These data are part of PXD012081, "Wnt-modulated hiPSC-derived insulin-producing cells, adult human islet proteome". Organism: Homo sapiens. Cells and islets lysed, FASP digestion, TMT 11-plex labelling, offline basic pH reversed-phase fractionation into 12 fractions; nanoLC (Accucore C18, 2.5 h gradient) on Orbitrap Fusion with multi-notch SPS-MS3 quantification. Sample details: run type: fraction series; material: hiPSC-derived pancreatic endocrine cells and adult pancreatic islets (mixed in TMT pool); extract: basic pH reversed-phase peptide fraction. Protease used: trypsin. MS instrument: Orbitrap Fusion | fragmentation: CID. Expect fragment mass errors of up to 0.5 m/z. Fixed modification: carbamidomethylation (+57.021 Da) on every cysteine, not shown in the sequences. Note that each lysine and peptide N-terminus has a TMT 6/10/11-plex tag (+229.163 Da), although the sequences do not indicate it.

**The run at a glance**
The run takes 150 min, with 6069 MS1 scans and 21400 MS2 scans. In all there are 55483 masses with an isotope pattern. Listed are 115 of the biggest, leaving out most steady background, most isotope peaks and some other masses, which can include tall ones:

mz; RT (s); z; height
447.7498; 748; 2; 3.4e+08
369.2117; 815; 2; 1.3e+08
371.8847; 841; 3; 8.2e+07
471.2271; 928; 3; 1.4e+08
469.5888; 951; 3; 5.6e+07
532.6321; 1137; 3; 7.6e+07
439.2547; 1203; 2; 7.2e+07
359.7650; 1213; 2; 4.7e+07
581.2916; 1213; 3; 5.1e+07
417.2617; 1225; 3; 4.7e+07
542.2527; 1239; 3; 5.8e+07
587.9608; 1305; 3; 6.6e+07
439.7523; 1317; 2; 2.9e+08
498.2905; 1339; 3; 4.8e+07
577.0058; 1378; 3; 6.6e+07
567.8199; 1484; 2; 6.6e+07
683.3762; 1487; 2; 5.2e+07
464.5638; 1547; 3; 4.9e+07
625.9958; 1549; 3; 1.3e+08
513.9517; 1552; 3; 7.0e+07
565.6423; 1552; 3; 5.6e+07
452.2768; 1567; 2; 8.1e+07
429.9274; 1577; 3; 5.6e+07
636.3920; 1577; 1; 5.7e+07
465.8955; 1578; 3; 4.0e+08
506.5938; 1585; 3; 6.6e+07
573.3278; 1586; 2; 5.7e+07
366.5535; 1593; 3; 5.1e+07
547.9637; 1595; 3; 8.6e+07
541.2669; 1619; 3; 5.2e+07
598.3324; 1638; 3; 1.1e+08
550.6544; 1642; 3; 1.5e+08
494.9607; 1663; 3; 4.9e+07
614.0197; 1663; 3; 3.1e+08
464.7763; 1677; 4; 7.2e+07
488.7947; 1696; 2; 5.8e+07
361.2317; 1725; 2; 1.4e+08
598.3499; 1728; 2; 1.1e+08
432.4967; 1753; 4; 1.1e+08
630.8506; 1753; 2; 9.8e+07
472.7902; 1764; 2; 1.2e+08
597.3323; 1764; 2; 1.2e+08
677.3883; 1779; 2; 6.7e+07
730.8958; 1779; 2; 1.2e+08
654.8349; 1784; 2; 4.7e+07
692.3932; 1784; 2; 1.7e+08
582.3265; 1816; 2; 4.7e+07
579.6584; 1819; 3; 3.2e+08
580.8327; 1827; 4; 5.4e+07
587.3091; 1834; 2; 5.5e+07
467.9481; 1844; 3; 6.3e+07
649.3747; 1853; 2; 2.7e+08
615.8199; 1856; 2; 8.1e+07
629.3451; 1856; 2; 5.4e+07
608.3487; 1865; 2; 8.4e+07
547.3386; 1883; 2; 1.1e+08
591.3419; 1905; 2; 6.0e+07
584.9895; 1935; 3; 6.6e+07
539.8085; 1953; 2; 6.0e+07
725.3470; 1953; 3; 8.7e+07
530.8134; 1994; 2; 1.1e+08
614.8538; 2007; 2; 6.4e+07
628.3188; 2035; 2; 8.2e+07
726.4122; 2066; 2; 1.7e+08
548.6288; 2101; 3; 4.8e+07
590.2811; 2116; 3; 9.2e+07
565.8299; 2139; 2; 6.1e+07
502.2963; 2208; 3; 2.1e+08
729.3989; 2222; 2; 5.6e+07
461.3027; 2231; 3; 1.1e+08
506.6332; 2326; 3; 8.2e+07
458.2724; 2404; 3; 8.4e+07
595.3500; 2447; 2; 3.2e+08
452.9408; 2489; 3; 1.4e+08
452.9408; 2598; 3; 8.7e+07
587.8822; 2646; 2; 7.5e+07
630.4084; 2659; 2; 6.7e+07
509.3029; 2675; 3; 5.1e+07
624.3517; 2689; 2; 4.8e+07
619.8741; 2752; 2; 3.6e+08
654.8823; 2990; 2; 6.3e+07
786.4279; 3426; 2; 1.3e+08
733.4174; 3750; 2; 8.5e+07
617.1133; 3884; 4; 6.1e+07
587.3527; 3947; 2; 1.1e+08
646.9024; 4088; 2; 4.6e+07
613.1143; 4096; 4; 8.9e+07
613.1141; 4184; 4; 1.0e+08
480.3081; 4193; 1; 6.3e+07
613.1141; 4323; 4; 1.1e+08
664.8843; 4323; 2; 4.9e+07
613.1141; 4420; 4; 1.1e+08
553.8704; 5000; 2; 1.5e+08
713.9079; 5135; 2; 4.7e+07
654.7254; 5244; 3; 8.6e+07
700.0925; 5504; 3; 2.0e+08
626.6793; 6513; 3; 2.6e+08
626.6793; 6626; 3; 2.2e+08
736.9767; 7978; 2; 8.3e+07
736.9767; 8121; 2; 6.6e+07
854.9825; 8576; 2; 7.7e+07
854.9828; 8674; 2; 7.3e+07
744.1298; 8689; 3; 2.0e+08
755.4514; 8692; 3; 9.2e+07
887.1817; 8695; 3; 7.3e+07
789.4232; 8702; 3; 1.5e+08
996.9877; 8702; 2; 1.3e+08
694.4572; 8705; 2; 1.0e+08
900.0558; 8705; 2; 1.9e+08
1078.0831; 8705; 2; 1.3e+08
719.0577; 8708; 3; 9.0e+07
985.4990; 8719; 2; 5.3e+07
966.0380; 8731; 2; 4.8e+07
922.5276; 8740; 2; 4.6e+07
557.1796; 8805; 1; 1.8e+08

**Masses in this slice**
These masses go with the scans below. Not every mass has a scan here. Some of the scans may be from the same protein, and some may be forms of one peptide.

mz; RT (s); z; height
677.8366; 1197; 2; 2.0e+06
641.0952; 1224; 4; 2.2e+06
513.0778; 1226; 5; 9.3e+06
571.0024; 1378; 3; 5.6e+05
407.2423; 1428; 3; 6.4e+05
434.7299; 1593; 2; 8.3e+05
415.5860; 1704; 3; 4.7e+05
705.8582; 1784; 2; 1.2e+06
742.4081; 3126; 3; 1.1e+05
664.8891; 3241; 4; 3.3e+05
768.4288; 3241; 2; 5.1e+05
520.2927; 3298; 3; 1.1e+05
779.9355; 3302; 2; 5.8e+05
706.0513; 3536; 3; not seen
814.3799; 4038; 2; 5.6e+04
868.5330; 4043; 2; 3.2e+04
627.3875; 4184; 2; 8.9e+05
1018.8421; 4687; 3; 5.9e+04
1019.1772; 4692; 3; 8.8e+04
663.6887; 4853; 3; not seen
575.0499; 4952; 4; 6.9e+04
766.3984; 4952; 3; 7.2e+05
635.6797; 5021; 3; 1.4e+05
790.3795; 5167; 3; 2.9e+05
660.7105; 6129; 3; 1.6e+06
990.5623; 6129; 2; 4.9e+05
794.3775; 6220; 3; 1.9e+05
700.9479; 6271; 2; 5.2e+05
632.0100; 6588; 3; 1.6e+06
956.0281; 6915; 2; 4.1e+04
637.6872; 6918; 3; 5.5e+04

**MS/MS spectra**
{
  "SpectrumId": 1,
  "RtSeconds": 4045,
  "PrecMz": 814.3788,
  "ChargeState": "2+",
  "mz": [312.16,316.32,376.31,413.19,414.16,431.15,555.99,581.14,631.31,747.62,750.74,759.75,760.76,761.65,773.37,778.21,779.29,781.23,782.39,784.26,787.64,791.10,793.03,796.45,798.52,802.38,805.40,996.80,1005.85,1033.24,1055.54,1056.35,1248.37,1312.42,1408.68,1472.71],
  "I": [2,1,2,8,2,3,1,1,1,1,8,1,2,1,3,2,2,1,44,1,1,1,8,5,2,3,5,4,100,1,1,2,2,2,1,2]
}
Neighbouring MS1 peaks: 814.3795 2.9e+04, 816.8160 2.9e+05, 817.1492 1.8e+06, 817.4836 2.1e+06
Peptide: FLNM(ox)ETM(ox)ALCH
Conf.: possible
Matched peaks:
805.40 prec-H2O++
1312.42 b9
1472.71 b10

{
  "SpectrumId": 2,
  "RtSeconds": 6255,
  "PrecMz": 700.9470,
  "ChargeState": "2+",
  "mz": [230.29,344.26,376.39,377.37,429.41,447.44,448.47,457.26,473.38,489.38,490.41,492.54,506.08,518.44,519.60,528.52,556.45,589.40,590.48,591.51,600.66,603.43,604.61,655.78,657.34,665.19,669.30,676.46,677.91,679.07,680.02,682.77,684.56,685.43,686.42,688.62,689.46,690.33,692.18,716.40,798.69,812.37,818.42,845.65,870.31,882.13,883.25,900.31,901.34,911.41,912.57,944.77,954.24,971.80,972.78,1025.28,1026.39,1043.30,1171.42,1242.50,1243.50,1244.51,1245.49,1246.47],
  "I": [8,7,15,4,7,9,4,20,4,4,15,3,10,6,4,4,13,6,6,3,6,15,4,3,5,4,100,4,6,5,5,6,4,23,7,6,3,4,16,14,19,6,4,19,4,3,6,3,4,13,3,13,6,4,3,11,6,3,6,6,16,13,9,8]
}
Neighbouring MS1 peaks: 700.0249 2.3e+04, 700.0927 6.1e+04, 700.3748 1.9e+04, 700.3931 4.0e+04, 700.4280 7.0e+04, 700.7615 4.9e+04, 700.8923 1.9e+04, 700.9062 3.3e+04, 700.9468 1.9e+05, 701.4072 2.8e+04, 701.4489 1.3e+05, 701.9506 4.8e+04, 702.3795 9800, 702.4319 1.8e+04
Peptide: GGLVEIINK
Conf.: confident
Matched peaks:
344.26 b2
376.39 y1
377.37 y1 iso1
429.41 a3
457.26 b3
490.41 y2
556.45 b4
603.43 y3
604.61 y3 iso1
685.43 b5
686.42 b5 iso1
692.18 prec-H2O++
716.40 y4
798.69 b6
845.65 y5
911.41 b7
912.57 b7 iso1
944.77 y6

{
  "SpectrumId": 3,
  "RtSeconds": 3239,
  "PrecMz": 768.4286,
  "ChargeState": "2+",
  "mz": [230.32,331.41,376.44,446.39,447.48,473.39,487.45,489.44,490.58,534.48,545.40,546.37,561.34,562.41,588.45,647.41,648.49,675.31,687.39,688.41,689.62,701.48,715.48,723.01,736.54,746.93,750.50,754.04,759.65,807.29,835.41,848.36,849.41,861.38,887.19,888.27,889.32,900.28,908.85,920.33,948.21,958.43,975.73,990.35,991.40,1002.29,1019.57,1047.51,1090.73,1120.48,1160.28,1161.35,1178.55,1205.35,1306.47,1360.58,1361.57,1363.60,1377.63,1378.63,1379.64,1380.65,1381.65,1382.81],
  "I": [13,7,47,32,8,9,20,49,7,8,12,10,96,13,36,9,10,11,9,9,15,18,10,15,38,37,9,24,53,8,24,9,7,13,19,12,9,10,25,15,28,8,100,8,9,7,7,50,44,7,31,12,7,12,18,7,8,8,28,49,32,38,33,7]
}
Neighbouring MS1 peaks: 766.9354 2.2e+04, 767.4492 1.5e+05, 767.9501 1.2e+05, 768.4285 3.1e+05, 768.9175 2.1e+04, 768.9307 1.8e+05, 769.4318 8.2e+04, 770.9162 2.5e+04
Peptide: TDDNCIVLK
Conf.: confident
Matched peaks:
331.41 b1
376.44 y1
446.39 b2
447.48 b2 iso1
489.44 y2
490.58 y2 iso1
561.34 b3
562.41 b3 iso1
588.45 y3
647.41 a4
675.31 b4
701.48 y4
759.65 prec-H2O++
835.41 b5
861.38 y5
958.43 y6-NH3
975.73 y6
1019.57 a7
1047.51 b7
1090.73 y7

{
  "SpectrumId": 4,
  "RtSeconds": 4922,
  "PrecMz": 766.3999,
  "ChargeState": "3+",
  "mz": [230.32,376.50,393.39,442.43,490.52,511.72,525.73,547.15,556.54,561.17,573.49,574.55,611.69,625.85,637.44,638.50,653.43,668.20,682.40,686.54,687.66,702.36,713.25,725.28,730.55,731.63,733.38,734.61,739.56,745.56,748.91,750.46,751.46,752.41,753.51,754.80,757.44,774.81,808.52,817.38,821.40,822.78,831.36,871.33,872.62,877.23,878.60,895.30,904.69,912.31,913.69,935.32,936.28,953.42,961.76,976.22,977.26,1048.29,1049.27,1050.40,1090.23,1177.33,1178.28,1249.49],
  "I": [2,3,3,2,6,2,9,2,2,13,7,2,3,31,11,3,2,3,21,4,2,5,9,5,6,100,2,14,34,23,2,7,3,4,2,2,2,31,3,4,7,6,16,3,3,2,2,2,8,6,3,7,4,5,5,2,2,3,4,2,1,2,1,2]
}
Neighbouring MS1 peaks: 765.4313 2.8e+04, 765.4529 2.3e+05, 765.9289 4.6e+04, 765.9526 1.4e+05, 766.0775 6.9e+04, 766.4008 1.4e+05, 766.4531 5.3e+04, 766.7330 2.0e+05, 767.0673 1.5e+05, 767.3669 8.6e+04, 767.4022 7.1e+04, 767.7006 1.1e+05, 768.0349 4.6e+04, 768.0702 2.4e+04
Peptide: YPYVCHAELNAIM(ox)NK
Conf.: confident
Matched peaks:
393.39 b1
525.73 b6++
561.17 b7++
637.44 y3
638.50 y3 iso1
653.43 b3
734.61 b4-H2O
750.46 y4
751.46 y4 iso1
752.41 b4
753.51 b4 iso1
774.81 b11++
821.40 y5
831.36 b12++
912.31 b5
961.76 b14++

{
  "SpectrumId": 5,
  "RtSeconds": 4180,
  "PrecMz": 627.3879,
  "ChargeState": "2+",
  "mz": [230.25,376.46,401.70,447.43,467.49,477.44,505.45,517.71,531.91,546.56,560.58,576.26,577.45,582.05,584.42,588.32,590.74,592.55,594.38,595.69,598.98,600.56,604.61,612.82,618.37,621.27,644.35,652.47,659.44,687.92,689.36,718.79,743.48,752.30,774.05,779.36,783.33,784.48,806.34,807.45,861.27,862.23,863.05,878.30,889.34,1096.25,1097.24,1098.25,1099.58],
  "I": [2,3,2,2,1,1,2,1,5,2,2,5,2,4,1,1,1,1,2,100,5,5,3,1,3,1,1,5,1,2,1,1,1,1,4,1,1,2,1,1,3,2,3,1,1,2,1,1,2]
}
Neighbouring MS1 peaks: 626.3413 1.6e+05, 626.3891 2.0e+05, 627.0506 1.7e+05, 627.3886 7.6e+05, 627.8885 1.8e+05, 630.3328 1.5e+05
Peptide: AM(ox)FLVAK
Conf.: probable
Also possible: MSFGILK - unlikely
Matched peaks (best match):
376.46 y1
447.43 y2
546.56 y3
595.69 b3

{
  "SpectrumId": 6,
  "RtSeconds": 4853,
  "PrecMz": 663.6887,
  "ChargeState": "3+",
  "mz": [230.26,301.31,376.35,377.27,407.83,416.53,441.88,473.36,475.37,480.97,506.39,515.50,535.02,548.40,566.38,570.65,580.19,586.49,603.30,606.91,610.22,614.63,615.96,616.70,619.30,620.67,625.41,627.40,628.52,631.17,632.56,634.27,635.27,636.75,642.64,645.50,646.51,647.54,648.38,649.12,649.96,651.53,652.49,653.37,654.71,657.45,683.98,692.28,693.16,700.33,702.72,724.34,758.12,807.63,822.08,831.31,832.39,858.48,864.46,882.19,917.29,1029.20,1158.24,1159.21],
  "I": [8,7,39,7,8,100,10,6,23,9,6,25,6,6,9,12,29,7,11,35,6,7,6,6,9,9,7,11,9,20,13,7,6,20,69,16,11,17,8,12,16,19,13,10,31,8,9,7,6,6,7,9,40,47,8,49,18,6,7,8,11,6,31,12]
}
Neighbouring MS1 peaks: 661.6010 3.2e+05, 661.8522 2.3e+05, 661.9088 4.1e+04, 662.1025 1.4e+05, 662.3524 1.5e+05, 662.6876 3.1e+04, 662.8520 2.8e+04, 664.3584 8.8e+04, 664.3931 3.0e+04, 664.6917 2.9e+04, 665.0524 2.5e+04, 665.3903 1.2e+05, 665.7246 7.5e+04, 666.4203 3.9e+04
Peptide: APPASGDGFEPQMVK
Conf.: probable
Matched peaks:
301.31 b1
376.35 y1
377.27 y1 iso1
416.53 y5++
441.88 b8++
475.37 y2
480.97 y6++
506.39 b9-H2O++
515.50 b9++
548.40 b4-H2O
566.38 b4
570.65 b10-H2O++
580.19 b10++
619.30 b11-H2O++
625.41 a5
758.12 b13++
807.63 b14++
831.31 y5
832.39 y5 iso1
864.46 b8-H2O

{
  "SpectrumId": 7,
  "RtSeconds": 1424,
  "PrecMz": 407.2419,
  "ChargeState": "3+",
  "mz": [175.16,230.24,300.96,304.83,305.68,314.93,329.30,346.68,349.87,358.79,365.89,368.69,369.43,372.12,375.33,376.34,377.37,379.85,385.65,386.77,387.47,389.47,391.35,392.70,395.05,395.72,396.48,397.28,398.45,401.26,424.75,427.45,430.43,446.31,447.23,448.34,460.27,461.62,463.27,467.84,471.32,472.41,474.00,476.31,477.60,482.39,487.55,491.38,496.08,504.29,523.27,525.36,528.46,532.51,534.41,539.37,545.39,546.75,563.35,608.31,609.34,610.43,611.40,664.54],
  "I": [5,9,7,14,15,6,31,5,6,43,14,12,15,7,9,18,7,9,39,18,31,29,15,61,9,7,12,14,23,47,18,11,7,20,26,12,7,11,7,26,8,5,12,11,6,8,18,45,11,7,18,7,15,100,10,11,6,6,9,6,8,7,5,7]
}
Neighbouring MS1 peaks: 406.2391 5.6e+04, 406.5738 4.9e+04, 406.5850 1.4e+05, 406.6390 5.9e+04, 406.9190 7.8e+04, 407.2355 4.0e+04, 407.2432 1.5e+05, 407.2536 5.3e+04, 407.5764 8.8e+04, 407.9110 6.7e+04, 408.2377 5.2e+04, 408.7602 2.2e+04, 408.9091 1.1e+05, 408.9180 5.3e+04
Peptide: VFSTARPGR
Conf.: confident
Matched peaks:
175.16 y1
401.26 prec-H2O+++
446.31 y8++ or b6++
476.31 b2
523.27 b8++
545.39 b3-H2O
563.35 b3
664.54 b4

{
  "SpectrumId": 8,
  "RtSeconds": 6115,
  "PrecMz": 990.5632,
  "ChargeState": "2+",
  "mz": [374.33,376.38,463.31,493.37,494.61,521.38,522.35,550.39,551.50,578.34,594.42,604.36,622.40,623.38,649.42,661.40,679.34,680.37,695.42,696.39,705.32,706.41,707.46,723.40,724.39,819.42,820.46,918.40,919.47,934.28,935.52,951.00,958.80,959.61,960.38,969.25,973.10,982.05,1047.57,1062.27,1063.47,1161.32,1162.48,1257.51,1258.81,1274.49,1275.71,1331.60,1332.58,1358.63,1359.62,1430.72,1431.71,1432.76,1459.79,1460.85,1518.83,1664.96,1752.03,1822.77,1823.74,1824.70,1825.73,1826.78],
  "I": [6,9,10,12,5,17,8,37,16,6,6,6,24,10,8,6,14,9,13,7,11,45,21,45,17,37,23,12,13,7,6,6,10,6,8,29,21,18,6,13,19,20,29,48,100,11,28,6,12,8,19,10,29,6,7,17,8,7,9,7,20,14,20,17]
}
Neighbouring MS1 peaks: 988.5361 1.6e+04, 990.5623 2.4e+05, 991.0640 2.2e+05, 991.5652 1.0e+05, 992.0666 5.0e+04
Peptide: SGFTTPNQVLGVSSK
Conf.: confident
Matched peaks:
374.33 b2
376.38 y1
463.31 y2
493.37 a3
521.38 b3
522.35 b3 iso1
550.39 y3
551.50 y3 iso1
594.42 a4
604.36 b4-H2O
622.40 b4
623.38 b4 iso1
649.42 y4
695.42 a5
705.32 b5-H2O
706.41 y5
707.46 y5 iso1
723.40 b5
724.39 b5 iso1
819.42 y6
820.46 b6
1331.60 b11
1430.72 b12
1459.79 y12

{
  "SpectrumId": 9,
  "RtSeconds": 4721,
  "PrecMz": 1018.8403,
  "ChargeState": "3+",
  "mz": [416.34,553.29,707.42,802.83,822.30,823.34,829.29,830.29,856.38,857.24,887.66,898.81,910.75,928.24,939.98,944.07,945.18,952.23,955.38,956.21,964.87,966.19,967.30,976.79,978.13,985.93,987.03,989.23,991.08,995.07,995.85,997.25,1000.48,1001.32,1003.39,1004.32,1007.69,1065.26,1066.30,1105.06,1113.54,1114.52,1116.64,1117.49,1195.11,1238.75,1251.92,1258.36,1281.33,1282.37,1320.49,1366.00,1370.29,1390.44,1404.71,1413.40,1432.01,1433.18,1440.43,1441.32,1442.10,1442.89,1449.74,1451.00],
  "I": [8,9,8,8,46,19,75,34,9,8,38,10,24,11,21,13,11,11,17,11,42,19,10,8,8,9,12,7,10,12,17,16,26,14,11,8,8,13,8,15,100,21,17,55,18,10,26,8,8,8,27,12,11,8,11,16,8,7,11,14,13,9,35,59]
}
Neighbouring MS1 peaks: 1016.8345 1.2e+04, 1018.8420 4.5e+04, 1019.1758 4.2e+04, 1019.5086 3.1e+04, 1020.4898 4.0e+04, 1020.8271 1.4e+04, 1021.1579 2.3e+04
Peptide: SVYQDNESETGKNSIDYIYNTR
Conf.: confident
Matched peaks:
416.34 b2
553.29 y4
707.42 b4
822.30 b5
823.34 b5 iso1
829.29 y6
830.29 y6 iso1
887.66 y13++
898.81 b12++
952.23 y14++
995.85 y15++
1113.54 b16++
1117.49 y17++
1195.11 b17++
1238.75 y19++
1251.92 b18++
1258.36 y10
1320.49 y20++
1390.44 b20++

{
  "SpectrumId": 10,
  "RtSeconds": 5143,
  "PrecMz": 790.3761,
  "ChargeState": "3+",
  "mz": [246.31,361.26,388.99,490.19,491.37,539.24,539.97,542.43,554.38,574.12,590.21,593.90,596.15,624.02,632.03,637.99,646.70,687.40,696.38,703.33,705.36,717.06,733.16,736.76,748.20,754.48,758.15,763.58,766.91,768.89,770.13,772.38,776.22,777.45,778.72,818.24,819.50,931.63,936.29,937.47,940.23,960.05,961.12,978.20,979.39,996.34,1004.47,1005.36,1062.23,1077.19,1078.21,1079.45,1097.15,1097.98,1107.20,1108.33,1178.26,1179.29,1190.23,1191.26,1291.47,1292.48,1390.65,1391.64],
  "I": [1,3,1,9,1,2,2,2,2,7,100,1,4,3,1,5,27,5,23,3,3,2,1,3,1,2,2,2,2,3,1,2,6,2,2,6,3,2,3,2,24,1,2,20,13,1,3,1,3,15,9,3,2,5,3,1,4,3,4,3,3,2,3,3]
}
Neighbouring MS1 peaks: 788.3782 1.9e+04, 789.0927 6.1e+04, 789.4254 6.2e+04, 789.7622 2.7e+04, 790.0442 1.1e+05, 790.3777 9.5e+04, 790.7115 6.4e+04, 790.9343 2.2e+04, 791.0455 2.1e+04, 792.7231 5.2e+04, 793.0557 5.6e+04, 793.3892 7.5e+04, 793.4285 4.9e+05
Peptide: ALQYACGN(deam)ALVCDNVEDAR
Conf.: likely
Also possible: ALQ(deam)YACGNALVCDNVEDAR - unlikely
Matched peaks (best match):
490.19 y4
491.37 y4 iso1
590.21 b9++
646.70 b10++
696.38 b11++
703.33 y6
705.36 b4
818.24 y7
936.29 b6
937.47 b6 iso1
940.23 b15++
978.20 y8
979.39 y8 iso1
1062.23 b17++
1077.19 y9
1078.21 y9 iso1
1097.98 b18++
1190.23 y10
1191.26 y10 iso1
1391.64 b11

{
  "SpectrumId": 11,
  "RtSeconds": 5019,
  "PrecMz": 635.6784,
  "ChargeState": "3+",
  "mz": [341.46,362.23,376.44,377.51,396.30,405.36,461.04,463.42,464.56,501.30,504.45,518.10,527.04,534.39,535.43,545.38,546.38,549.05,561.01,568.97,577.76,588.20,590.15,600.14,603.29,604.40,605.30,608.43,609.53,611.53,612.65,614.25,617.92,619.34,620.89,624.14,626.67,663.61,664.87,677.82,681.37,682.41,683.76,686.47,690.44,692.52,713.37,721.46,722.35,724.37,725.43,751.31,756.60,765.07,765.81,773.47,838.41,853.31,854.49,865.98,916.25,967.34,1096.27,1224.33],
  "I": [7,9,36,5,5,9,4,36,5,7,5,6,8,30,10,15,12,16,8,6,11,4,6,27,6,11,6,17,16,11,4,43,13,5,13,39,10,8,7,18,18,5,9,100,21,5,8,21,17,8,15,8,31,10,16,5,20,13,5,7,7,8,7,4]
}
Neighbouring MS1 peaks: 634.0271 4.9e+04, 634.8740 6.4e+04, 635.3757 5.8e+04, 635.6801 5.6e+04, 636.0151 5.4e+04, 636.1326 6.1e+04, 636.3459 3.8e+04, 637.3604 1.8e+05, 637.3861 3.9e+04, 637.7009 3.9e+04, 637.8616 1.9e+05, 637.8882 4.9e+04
Peptide: FTVIYNEQM(ox)ASK
Conf.: confident
Matched peaks:
341.46 y4++
376.44 y1
377.51 y1 iso1
405.36 y5++
463.42 y2
464.56 y2 iso1
527.04 y7++
534.39 y3
535.43 y3 iso1
549.05 b7++
608.43 y8++
664.87 y9++
681.37 y4
682.41 y4 iso1
686.47 b9++
690.44 b4
756.60 b11-H2O++
765.07 y11++
765.81 b11++

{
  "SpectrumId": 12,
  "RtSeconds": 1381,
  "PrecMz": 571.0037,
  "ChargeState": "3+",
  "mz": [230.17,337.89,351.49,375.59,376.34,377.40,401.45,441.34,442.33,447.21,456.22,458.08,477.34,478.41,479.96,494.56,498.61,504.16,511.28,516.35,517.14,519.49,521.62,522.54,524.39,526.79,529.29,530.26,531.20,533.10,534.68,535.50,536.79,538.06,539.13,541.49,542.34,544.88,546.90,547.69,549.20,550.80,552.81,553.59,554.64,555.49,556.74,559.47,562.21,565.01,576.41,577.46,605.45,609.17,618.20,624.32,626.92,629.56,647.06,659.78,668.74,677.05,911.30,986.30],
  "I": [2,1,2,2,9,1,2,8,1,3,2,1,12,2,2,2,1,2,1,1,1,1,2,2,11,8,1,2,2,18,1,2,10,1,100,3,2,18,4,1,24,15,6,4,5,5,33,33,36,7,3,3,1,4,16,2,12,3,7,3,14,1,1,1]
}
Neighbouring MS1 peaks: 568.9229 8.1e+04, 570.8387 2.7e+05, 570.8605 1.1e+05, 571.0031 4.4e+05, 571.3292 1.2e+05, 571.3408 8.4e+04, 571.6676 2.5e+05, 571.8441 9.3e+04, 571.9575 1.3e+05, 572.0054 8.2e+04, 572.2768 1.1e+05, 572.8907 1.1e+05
Peptide: no reliable match

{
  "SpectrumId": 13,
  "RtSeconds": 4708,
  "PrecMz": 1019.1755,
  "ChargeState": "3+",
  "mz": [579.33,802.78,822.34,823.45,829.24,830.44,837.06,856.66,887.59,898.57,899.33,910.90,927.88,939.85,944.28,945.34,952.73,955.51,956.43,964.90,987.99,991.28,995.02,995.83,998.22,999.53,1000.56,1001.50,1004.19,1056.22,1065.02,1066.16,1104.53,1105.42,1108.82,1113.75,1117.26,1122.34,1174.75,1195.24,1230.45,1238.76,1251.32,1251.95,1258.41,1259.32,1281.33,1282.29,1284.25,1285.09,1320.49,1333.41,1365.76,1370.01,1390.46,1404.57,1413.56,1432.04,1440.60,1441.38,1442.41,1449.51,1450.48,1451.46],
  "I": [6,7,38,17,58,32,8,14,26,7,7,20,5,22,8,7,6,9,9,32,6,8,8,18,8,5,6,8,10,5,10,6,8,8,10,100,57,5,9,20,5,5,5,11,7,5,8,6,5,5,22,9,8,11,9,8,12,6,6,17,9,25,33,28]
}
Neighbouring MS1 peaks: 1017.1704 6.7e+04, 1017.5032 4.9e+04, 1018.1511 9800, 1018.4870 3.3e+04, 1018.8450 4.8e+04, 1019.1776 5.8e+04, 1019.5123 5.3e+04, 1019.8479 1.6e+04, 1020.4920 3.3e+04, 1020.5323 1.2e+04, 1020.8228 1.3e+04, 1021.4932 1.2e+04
Peptide: SVYQDNESETGKNSIDYIYNTR via the M+1 peak
Conf.: probable
Matched peaks:
579.33 b3
822.34 b5
823.45 b5 iso1
829.24 y6
830.44 y6 iso1
837.06 y12++
887.59 y13++
944.28 y7
956.43 b13++
995.83 y15++
999.53 b14++
1104.53 b16-H2O++
1113.75 b16++
1117.26 y17++
1174.75 y18++
1195.24 b17++
1238.76 y19++
1251.95 b18++
1258.41 y10
1259.32 y10 iso1
1281.33 b9
1282.29 b9 iso1
1320.49 y20++
1333.41 b19++
1370.01 y21++
1390.46 b20++
1440.60 b21++

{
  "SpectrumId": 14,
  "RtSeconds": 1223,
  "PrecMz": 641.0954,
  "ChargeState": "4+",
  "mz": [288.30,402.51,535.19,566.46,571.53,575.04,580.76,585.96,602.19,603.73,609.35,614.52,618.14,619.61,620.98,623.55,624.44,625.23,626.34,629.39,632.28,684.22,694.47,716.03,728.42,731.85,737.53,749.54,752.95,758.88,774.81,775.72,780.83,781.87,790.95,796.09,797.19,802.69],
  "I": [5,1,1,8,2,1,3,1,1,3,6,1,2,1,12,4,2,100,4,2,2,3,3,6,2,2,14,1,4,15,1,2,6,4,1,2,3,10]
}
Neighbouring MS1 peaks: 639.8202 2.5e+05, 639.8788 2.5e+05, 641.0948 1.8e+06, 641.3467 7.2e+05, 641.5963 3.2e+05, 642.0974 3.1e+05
Peptide: KSEVNDKNHEM(ox)EEIR
Conf.: probable
Matched peaks:
288.30 y2
566.46 b6++
758.88 b13+++

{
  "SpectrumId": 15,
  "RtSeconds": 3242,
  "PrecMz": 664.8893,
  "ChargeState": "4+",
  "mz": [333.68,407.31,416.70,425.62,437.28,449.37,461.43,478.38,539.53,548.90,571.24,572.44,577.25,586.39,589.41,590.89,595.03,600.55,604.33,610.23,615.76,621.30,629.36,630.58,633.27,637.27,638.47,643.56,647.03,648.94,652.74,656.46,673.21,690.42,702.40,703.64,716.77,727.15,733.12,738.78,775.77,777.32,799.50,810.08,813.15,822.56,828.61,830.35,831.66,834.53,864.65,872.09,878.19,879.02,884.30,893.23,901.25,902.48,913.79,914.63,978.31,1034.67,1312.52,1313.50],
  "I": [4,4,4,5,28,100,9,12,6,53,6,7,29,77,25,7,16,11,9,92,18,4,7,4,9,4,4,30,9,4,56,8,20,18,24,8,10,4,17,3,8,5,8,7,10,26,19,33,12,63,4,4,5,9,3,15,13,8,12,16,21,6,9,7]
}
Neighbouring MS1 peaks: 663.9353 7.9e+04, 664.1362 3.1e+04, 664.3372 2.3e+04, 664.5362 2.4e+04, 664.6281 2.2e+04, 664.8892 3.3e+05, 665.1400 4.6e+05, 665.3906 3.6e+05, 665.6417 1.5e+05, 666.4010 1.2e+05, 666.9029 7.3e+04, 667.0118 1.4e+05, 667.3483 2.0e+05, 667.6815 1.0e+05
Peptide: VKADKDSPNLAQLQQASR
Conf.: confident
Matched peaks:
461.43 y4
571.24 y5-H2O
586.39 b10+++
589.41 y5
615.76 b5++
652.74 b12+++
673.21 b6++
690.42 b13+++
702.40 y6
716.77 b7++
733.12 b14+++
775.77 b15+++
799.50 b16+++
813.15 b9-H2O++
830.35 y7
879.02 b10++
893.23 y14++
901.25 y8
978.31 b12++
1034.67 b13++
1312.52 y12
1313.50 y12 iso1

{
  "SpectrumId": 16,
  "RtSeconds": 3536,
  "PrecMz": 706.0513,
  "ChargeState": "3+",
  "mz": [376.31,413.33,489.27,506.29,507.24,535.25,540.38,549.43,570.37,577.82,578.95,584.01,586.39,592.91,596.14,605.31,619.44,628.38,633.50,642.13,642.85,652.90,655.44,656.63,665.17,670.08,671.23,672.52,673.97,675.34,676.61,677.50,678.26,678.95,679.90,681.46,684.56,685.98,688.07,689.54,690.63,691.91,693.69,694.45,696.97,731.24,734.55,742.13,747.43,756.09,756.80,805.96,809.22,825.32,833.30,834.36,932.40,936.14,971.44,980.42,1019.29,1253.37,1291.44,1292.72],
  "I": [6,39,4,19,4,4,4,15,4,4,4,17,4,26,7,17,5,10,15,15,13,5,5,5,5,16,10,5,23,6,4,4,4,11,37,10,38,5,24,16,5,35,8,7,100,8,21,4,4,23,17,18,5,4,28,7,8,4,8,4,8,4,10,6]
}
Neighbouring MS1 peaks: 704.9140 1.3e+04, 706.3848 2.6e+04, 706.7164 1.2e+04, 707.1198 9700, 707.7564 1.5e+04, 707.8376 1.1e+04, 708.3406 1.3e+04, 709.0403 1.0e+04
Peptide: RINPDGSQSVVEVPYAR
Conf.: confident
Matched peaks:
413.33 b5++
489.27 y4-NH3
506.29 y4
507.24 y4 iso1
549.43 b8++
584.01 b9-H2O++
592.91 b9++
605.31 y5
633.50 b10-H2O++
642.85 b10++
691.91 b11++
734.55 y6
756.80 b12++
805.96 b13++
825.32 b5
833.30 y7
834.36 y7 iso1
932.40 y8
936.14 b15++
971.44 b16++
1019.29 y9
1291.44 y12

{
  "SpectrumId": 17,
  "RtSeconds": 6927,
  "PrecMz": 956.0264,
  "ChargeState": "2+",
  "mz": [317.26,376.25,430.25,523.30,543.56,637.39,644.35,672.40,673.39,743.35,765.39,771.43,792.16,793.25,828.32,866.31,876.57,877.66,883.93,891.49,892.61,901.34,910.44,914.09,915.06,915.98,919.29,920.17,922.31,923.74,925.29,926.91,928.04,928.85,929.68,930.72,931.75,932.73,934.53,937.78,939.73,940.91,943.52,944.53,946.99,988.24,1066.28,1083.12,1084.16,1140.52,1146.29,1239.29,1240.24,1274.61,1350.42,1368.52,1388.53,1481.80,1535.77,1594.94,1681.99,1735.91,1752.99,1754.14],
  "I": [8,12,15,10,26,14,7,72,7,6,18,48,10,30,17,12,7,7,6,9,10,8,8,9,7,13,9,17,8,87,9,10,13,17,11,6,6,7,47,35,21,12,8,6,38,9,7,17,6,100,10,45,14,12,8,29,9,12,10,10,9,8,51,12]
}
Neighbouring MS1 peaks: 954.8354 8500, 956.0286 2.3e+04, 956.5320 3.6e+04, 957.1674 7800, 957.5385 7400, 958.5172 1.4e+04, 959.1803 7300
Peptide: SLLEVGCGTGANFK
Conf.: confident
Matched peaks:
317.26 b1
376.25 y1
430.25 b2
523.30 y2
543.56 b3
637.39 y3
644.35 a4
672.40 b4
673.39 b4 iso1
743.35 a5
765.39 y5
771.43 b5
828.32 b6
866.31 y6
923.74 y7
946.99 prec-H2O++
988.24 b7
1066.28 y8-NH3
1140.52 y9
1239.29 y10
1240.24 y10 iso1
1274.61 b11
1368.52 y11
1388.53 b12
1481.80 y12
1535.77 b13
1594.94 y13

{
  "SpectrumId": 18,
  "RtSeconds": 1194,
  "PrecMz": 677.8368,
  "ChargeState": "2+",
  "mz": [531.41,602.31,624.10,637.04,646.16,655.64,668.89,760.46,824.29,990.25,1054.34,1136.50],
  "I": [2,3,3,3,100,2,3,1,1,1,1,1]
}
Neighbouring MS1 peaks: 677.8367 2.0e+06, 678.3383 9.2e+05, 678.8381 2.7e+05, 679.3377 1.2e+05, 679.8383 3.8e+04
Peptide: ATEATAM(ox)AMGR
Conf.: possible
Also possible: ATEATAMAM(ox)GR - possible
Matched peaks (best match):
602.31 b4
668.89 prec-H2O++

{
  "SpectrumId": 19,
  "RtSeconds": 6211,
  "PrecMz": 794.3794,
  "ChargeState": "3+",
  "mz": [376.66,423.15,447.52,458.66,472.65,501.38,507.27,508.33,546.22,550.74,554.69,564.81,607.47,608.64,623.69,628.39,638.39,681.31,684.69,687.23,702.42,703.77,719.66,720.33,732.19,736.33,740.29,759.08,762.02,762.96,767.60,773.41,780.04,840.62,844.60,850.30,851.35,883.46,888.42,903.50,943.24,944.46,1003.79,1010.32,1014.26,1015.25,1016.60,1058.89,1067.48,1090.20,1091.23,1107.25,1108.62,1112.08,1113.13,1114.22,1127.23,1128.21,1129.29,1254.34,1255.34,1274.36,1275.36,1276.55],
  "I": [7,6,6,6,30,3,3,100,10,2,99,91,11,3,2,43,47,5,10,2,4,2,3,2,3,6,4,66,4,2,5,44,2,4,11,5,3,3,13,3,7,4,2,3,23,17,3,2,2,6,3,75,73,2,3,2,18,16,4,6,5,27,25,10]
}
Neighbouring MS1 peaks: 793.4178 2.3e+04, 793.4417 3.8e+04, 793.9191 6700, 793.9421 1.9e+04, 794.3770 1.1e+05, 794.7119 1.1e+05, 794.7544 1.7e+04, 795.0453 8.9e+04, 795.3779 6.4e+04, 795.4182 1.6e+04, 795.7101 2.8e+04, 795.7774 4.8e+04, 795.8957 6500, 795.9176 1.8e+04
Peptide: GCSM(ox)YVALFPCNECAK
Conf.: confident
Matched peaks:
681.31 b4
684.69 y9++
719.66 y10++
736.33 y4
850.30 y5
851.35 y5 iso1
943.24 b6
1010.32 y6
1014.26 b7
1015.25 b7 iso1
1107.25 y7
1127.23 b8
1128.21 b8 iso1
1254.34 y8
1255.34 y8 iso1
1274.36 b9
1275.36 b9 iso1

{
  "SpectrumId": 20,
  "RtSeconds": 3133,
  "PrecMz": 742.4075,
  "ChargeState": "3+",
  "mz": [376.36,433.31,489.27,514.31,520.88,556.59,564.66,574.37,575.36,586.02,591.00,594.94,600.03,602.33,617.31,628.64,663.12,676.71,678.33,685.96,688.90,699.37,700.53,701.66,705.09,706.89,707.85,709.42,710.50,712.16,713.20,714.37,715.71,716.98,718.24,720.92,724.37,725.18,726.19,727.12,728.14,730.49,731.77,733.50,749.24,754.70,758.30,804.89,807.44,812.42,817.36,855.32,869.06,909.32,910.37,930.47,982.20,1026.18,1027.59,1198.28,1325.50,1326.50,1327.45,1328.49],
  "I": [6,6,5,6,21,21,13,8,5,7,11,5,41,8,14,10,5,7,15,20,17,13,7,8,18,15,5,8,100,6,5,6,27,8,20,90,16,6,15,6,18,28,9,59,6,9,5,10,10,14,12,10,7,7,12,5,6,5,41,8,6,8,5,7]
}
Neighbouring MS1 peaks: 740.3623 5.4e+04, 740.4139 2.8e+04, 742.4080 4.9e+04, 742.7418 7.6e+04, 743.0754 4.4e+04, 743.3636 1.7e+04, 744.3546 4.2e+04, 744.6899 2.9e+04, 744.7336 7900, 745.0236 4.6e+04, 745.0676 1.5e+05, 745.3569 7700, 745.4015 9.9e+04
Peptide: RVSVSPGQASPLVTPEESR
Conf.: confident
Matched peaks:
514.31 y9++
520.88 b8++
556.59 b9++
591.00 b10-H2O++
600.03 b10++
617.31 y5
685.96 y13++
705.09 b12++
718.24 y6
730.49 a5
754.70 b13++
758.30 b5
804.89 b14++
817.36 y7
855.32 b6
930.47 y8
1026.18 b18++
1027.59 y9

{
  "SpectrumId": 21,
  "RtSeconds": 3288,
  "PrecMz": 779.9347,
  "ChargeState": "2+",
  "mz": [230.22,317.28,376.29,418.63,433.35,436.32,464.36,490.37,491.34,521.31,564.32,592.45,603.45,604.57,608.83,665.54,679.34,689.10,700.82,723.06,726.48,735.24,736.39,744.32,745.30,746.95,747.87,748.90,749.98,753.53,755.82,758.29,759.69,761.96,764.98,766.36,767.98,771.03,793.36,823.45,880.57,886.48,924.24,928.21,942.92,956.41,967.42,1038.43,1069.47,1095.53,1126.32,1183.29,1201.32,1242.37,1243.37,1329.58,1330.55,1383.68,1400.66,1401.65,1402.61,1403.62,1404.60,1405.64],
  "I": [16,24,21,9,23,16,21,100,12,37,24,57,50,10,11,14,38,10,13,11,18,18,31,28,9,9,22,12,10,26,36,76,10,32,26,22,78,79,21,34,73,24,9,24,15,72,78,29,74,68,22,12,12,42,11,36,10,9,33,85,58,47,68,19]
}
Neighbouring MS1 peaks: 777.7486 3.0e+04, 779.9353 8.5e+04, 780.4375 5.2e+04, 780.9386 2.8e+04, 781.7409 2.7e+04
Peptide: SFGASGGYIGGK
Conf.: confident
Matched peaks:
317.28 b1
376.29 y1
433.35 y2
436.32 a2
464.36 b2
490.37 y3
491.34 y3 iso1
521.31 b3
564.32 a4
592.45 b4
603.45 y4
604.57 y4 iso1
679.34 b5
736.39 b6
766.36 y5
771.03 prec-H2O++
793.36 b7
823.45 y6
880.57 y7
956.41 b8
967.42 y8
1038.43 y9
1069.47 b9
1095.53 y10
1242.37 y11
1243.37 y11 iso1

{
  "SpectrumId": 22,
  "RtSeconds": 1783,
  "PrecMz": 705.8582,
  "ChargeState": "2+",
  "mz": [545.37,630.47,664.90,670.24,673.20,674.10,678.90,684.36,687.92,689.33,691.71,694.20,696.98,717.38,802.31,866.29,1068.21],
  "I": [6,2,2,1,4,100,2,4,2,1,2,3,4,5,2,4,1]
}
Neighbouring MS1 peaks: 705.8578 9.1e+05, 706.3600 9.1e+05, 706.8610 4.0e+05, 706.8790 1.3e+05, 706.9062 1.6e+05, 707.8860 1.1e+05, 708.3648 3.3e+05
Peptide: LSDGDM(ox)TSALR
Conf.: probable
Matched peaks:
545.37 b3
694.20 y6
696.98 prec-H2O++
717.38 b5
866.29 y8

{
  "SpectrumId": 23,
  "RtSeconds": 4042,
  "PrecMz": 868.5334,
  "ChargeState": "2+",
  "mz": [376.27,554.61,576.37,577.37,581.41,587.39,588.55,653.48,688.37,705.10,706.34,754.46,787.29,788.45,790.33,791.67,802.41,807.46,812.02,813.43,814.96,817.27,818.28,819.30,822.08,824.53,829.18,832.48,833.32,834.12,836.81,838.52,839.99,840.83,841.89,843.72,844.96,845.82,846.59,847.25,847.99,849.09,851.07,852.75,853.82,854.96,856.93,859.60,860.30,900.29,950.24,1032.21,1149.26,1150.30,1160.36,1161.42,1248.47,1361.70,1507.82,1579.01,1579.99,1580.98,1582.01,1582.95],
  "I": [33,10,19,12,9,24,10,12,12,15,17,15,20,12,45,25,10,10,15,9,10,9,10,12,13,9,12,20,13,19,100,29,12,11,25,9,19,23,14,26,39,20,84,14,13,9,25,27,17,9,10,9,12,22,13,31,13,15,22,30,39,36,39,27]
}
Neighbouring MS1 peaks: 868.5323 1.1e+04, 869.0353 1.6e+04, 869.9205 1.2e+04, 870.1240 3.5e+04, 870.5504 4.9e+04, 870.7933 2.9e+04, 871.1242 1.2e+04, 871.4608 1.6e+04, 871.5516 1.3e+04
Peptide: KAEIMESIK
Conf.: confident
Matched peaks:
376.27 y1
576.37 y3
587.39 b1
588.55 b1 iso1
688.37 y4-NH3
859.60 prec-H2O++

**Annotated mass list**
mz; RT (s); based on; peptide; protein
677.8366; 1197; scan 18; ATEATAM(ox)AMGR (site uncertain); GATAD2A
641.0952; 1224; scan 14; KSEVNDKNHEM(ox)EEIR; SMC1A
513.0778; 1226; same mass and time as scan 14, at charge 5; KSEVNDKNHEM(ox)EEIR; SMC1A
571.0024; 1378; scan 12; unlabelled; -
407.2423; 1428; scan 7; VFSTARPGR; WRAP53
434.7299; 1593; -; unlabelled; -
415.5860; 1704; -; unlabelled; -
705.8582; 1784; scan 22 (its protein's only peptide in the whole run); LSDGDM(ox)TSALR; ATRIP (rests on one peptide)
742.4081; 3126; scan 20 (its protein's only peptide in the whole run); RVSVSPGQASPLVTPEESR; PUSL1 (rests on one peptide)
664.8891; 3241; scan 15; VKADKDSPNLAQLQQASR; HIP1
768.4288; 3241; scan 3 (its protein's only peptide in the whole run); TDDNCIVLK; ARMC8 (rests on one peptide)
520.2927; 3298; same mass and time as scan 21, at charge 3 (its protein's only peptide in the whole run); SFGASGGYIGGK; SPTLC2 (rests on one peptide)
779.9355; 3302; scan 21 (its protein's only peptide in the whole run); SFGASGGYIGGK; SPTLC2 (rests on one peptide)
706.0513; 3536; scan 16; RINPDGSQSVVEVPYAR; CNPY2
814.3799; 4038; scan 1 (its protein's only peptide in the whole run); FLNM(ox)ETM(ox)ALCH (uncertain); TESC, if the peptide is right (rests on one peptide)
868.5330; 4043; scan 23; KAEIMESIK; SMC1A
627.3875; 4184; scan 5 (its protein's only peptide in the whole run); AM(ox)FLVAK; ANAPC5 (rests on one peptide)
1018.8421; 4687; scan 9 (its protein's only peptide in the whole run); SVYQDNESETGKNSIDYIYNTR; ADGRL2 (rests on one peptide)
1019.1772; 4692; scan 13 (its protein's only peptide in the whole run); SVYQDNESETGKNSIDYIYNTR via the M+1 peak; ADGRL2 (rests on one peptide)
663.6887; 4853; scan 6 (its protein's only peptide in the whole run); APPASGDGFEPQMVK; TRAPPC12 (rests on one peptide)
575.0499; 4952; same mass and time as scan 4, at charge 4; YPYVCHAELNAIM(ox)NK; DCTD
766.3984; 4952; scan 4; YPYVCHAELNAIM(ox)NK; DCTD
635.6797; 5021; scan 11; FTVIYNEQM(ox)ASK; TMT1A
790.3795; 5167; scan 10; ALQYACGN(deam)ALVCDNVEDAR (site uncertain); SMC1A
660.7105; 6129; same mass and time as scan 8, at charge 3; SGFTTPNQVLGVSSK; MTTP
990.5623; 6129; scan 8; SGFTTPNQVLGVSSK; MTTP
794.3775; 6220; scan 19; GCSM(ox)YVALFPCNECAK; DCTD
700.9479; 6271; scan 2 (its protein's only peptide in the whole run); GGLVEIINK; ARID3B (rests on one peptide)
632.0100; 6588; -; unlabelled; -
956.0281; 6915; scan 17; SLLEVGCGTGANFK; TMT1A
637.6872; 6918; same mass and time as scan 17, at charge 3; SLLEVGCGTGANFK; TMT1A

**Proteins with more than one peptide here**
- Scans 4 and 19: 2 peptides of Deoxycytidylate deaminase (DCTD, P32321). These scans cover residues 79-93 and 100-115 of its 178 residues.
- Scans 10, 14 and 23: 3 peptides of Structural maintenance of chromosomes protein 1A (SMC1A, Q14683). These scans cover residues 500-508, 608-626 and 881-895 of its 1233 residues.
- Scans 11 and 17: 2 peptides of Thiol S-methyltransferase TMT1A (TMT1A, Q9H8H3). These scans cover residues 43-54 and 73-86 of its 244 residues.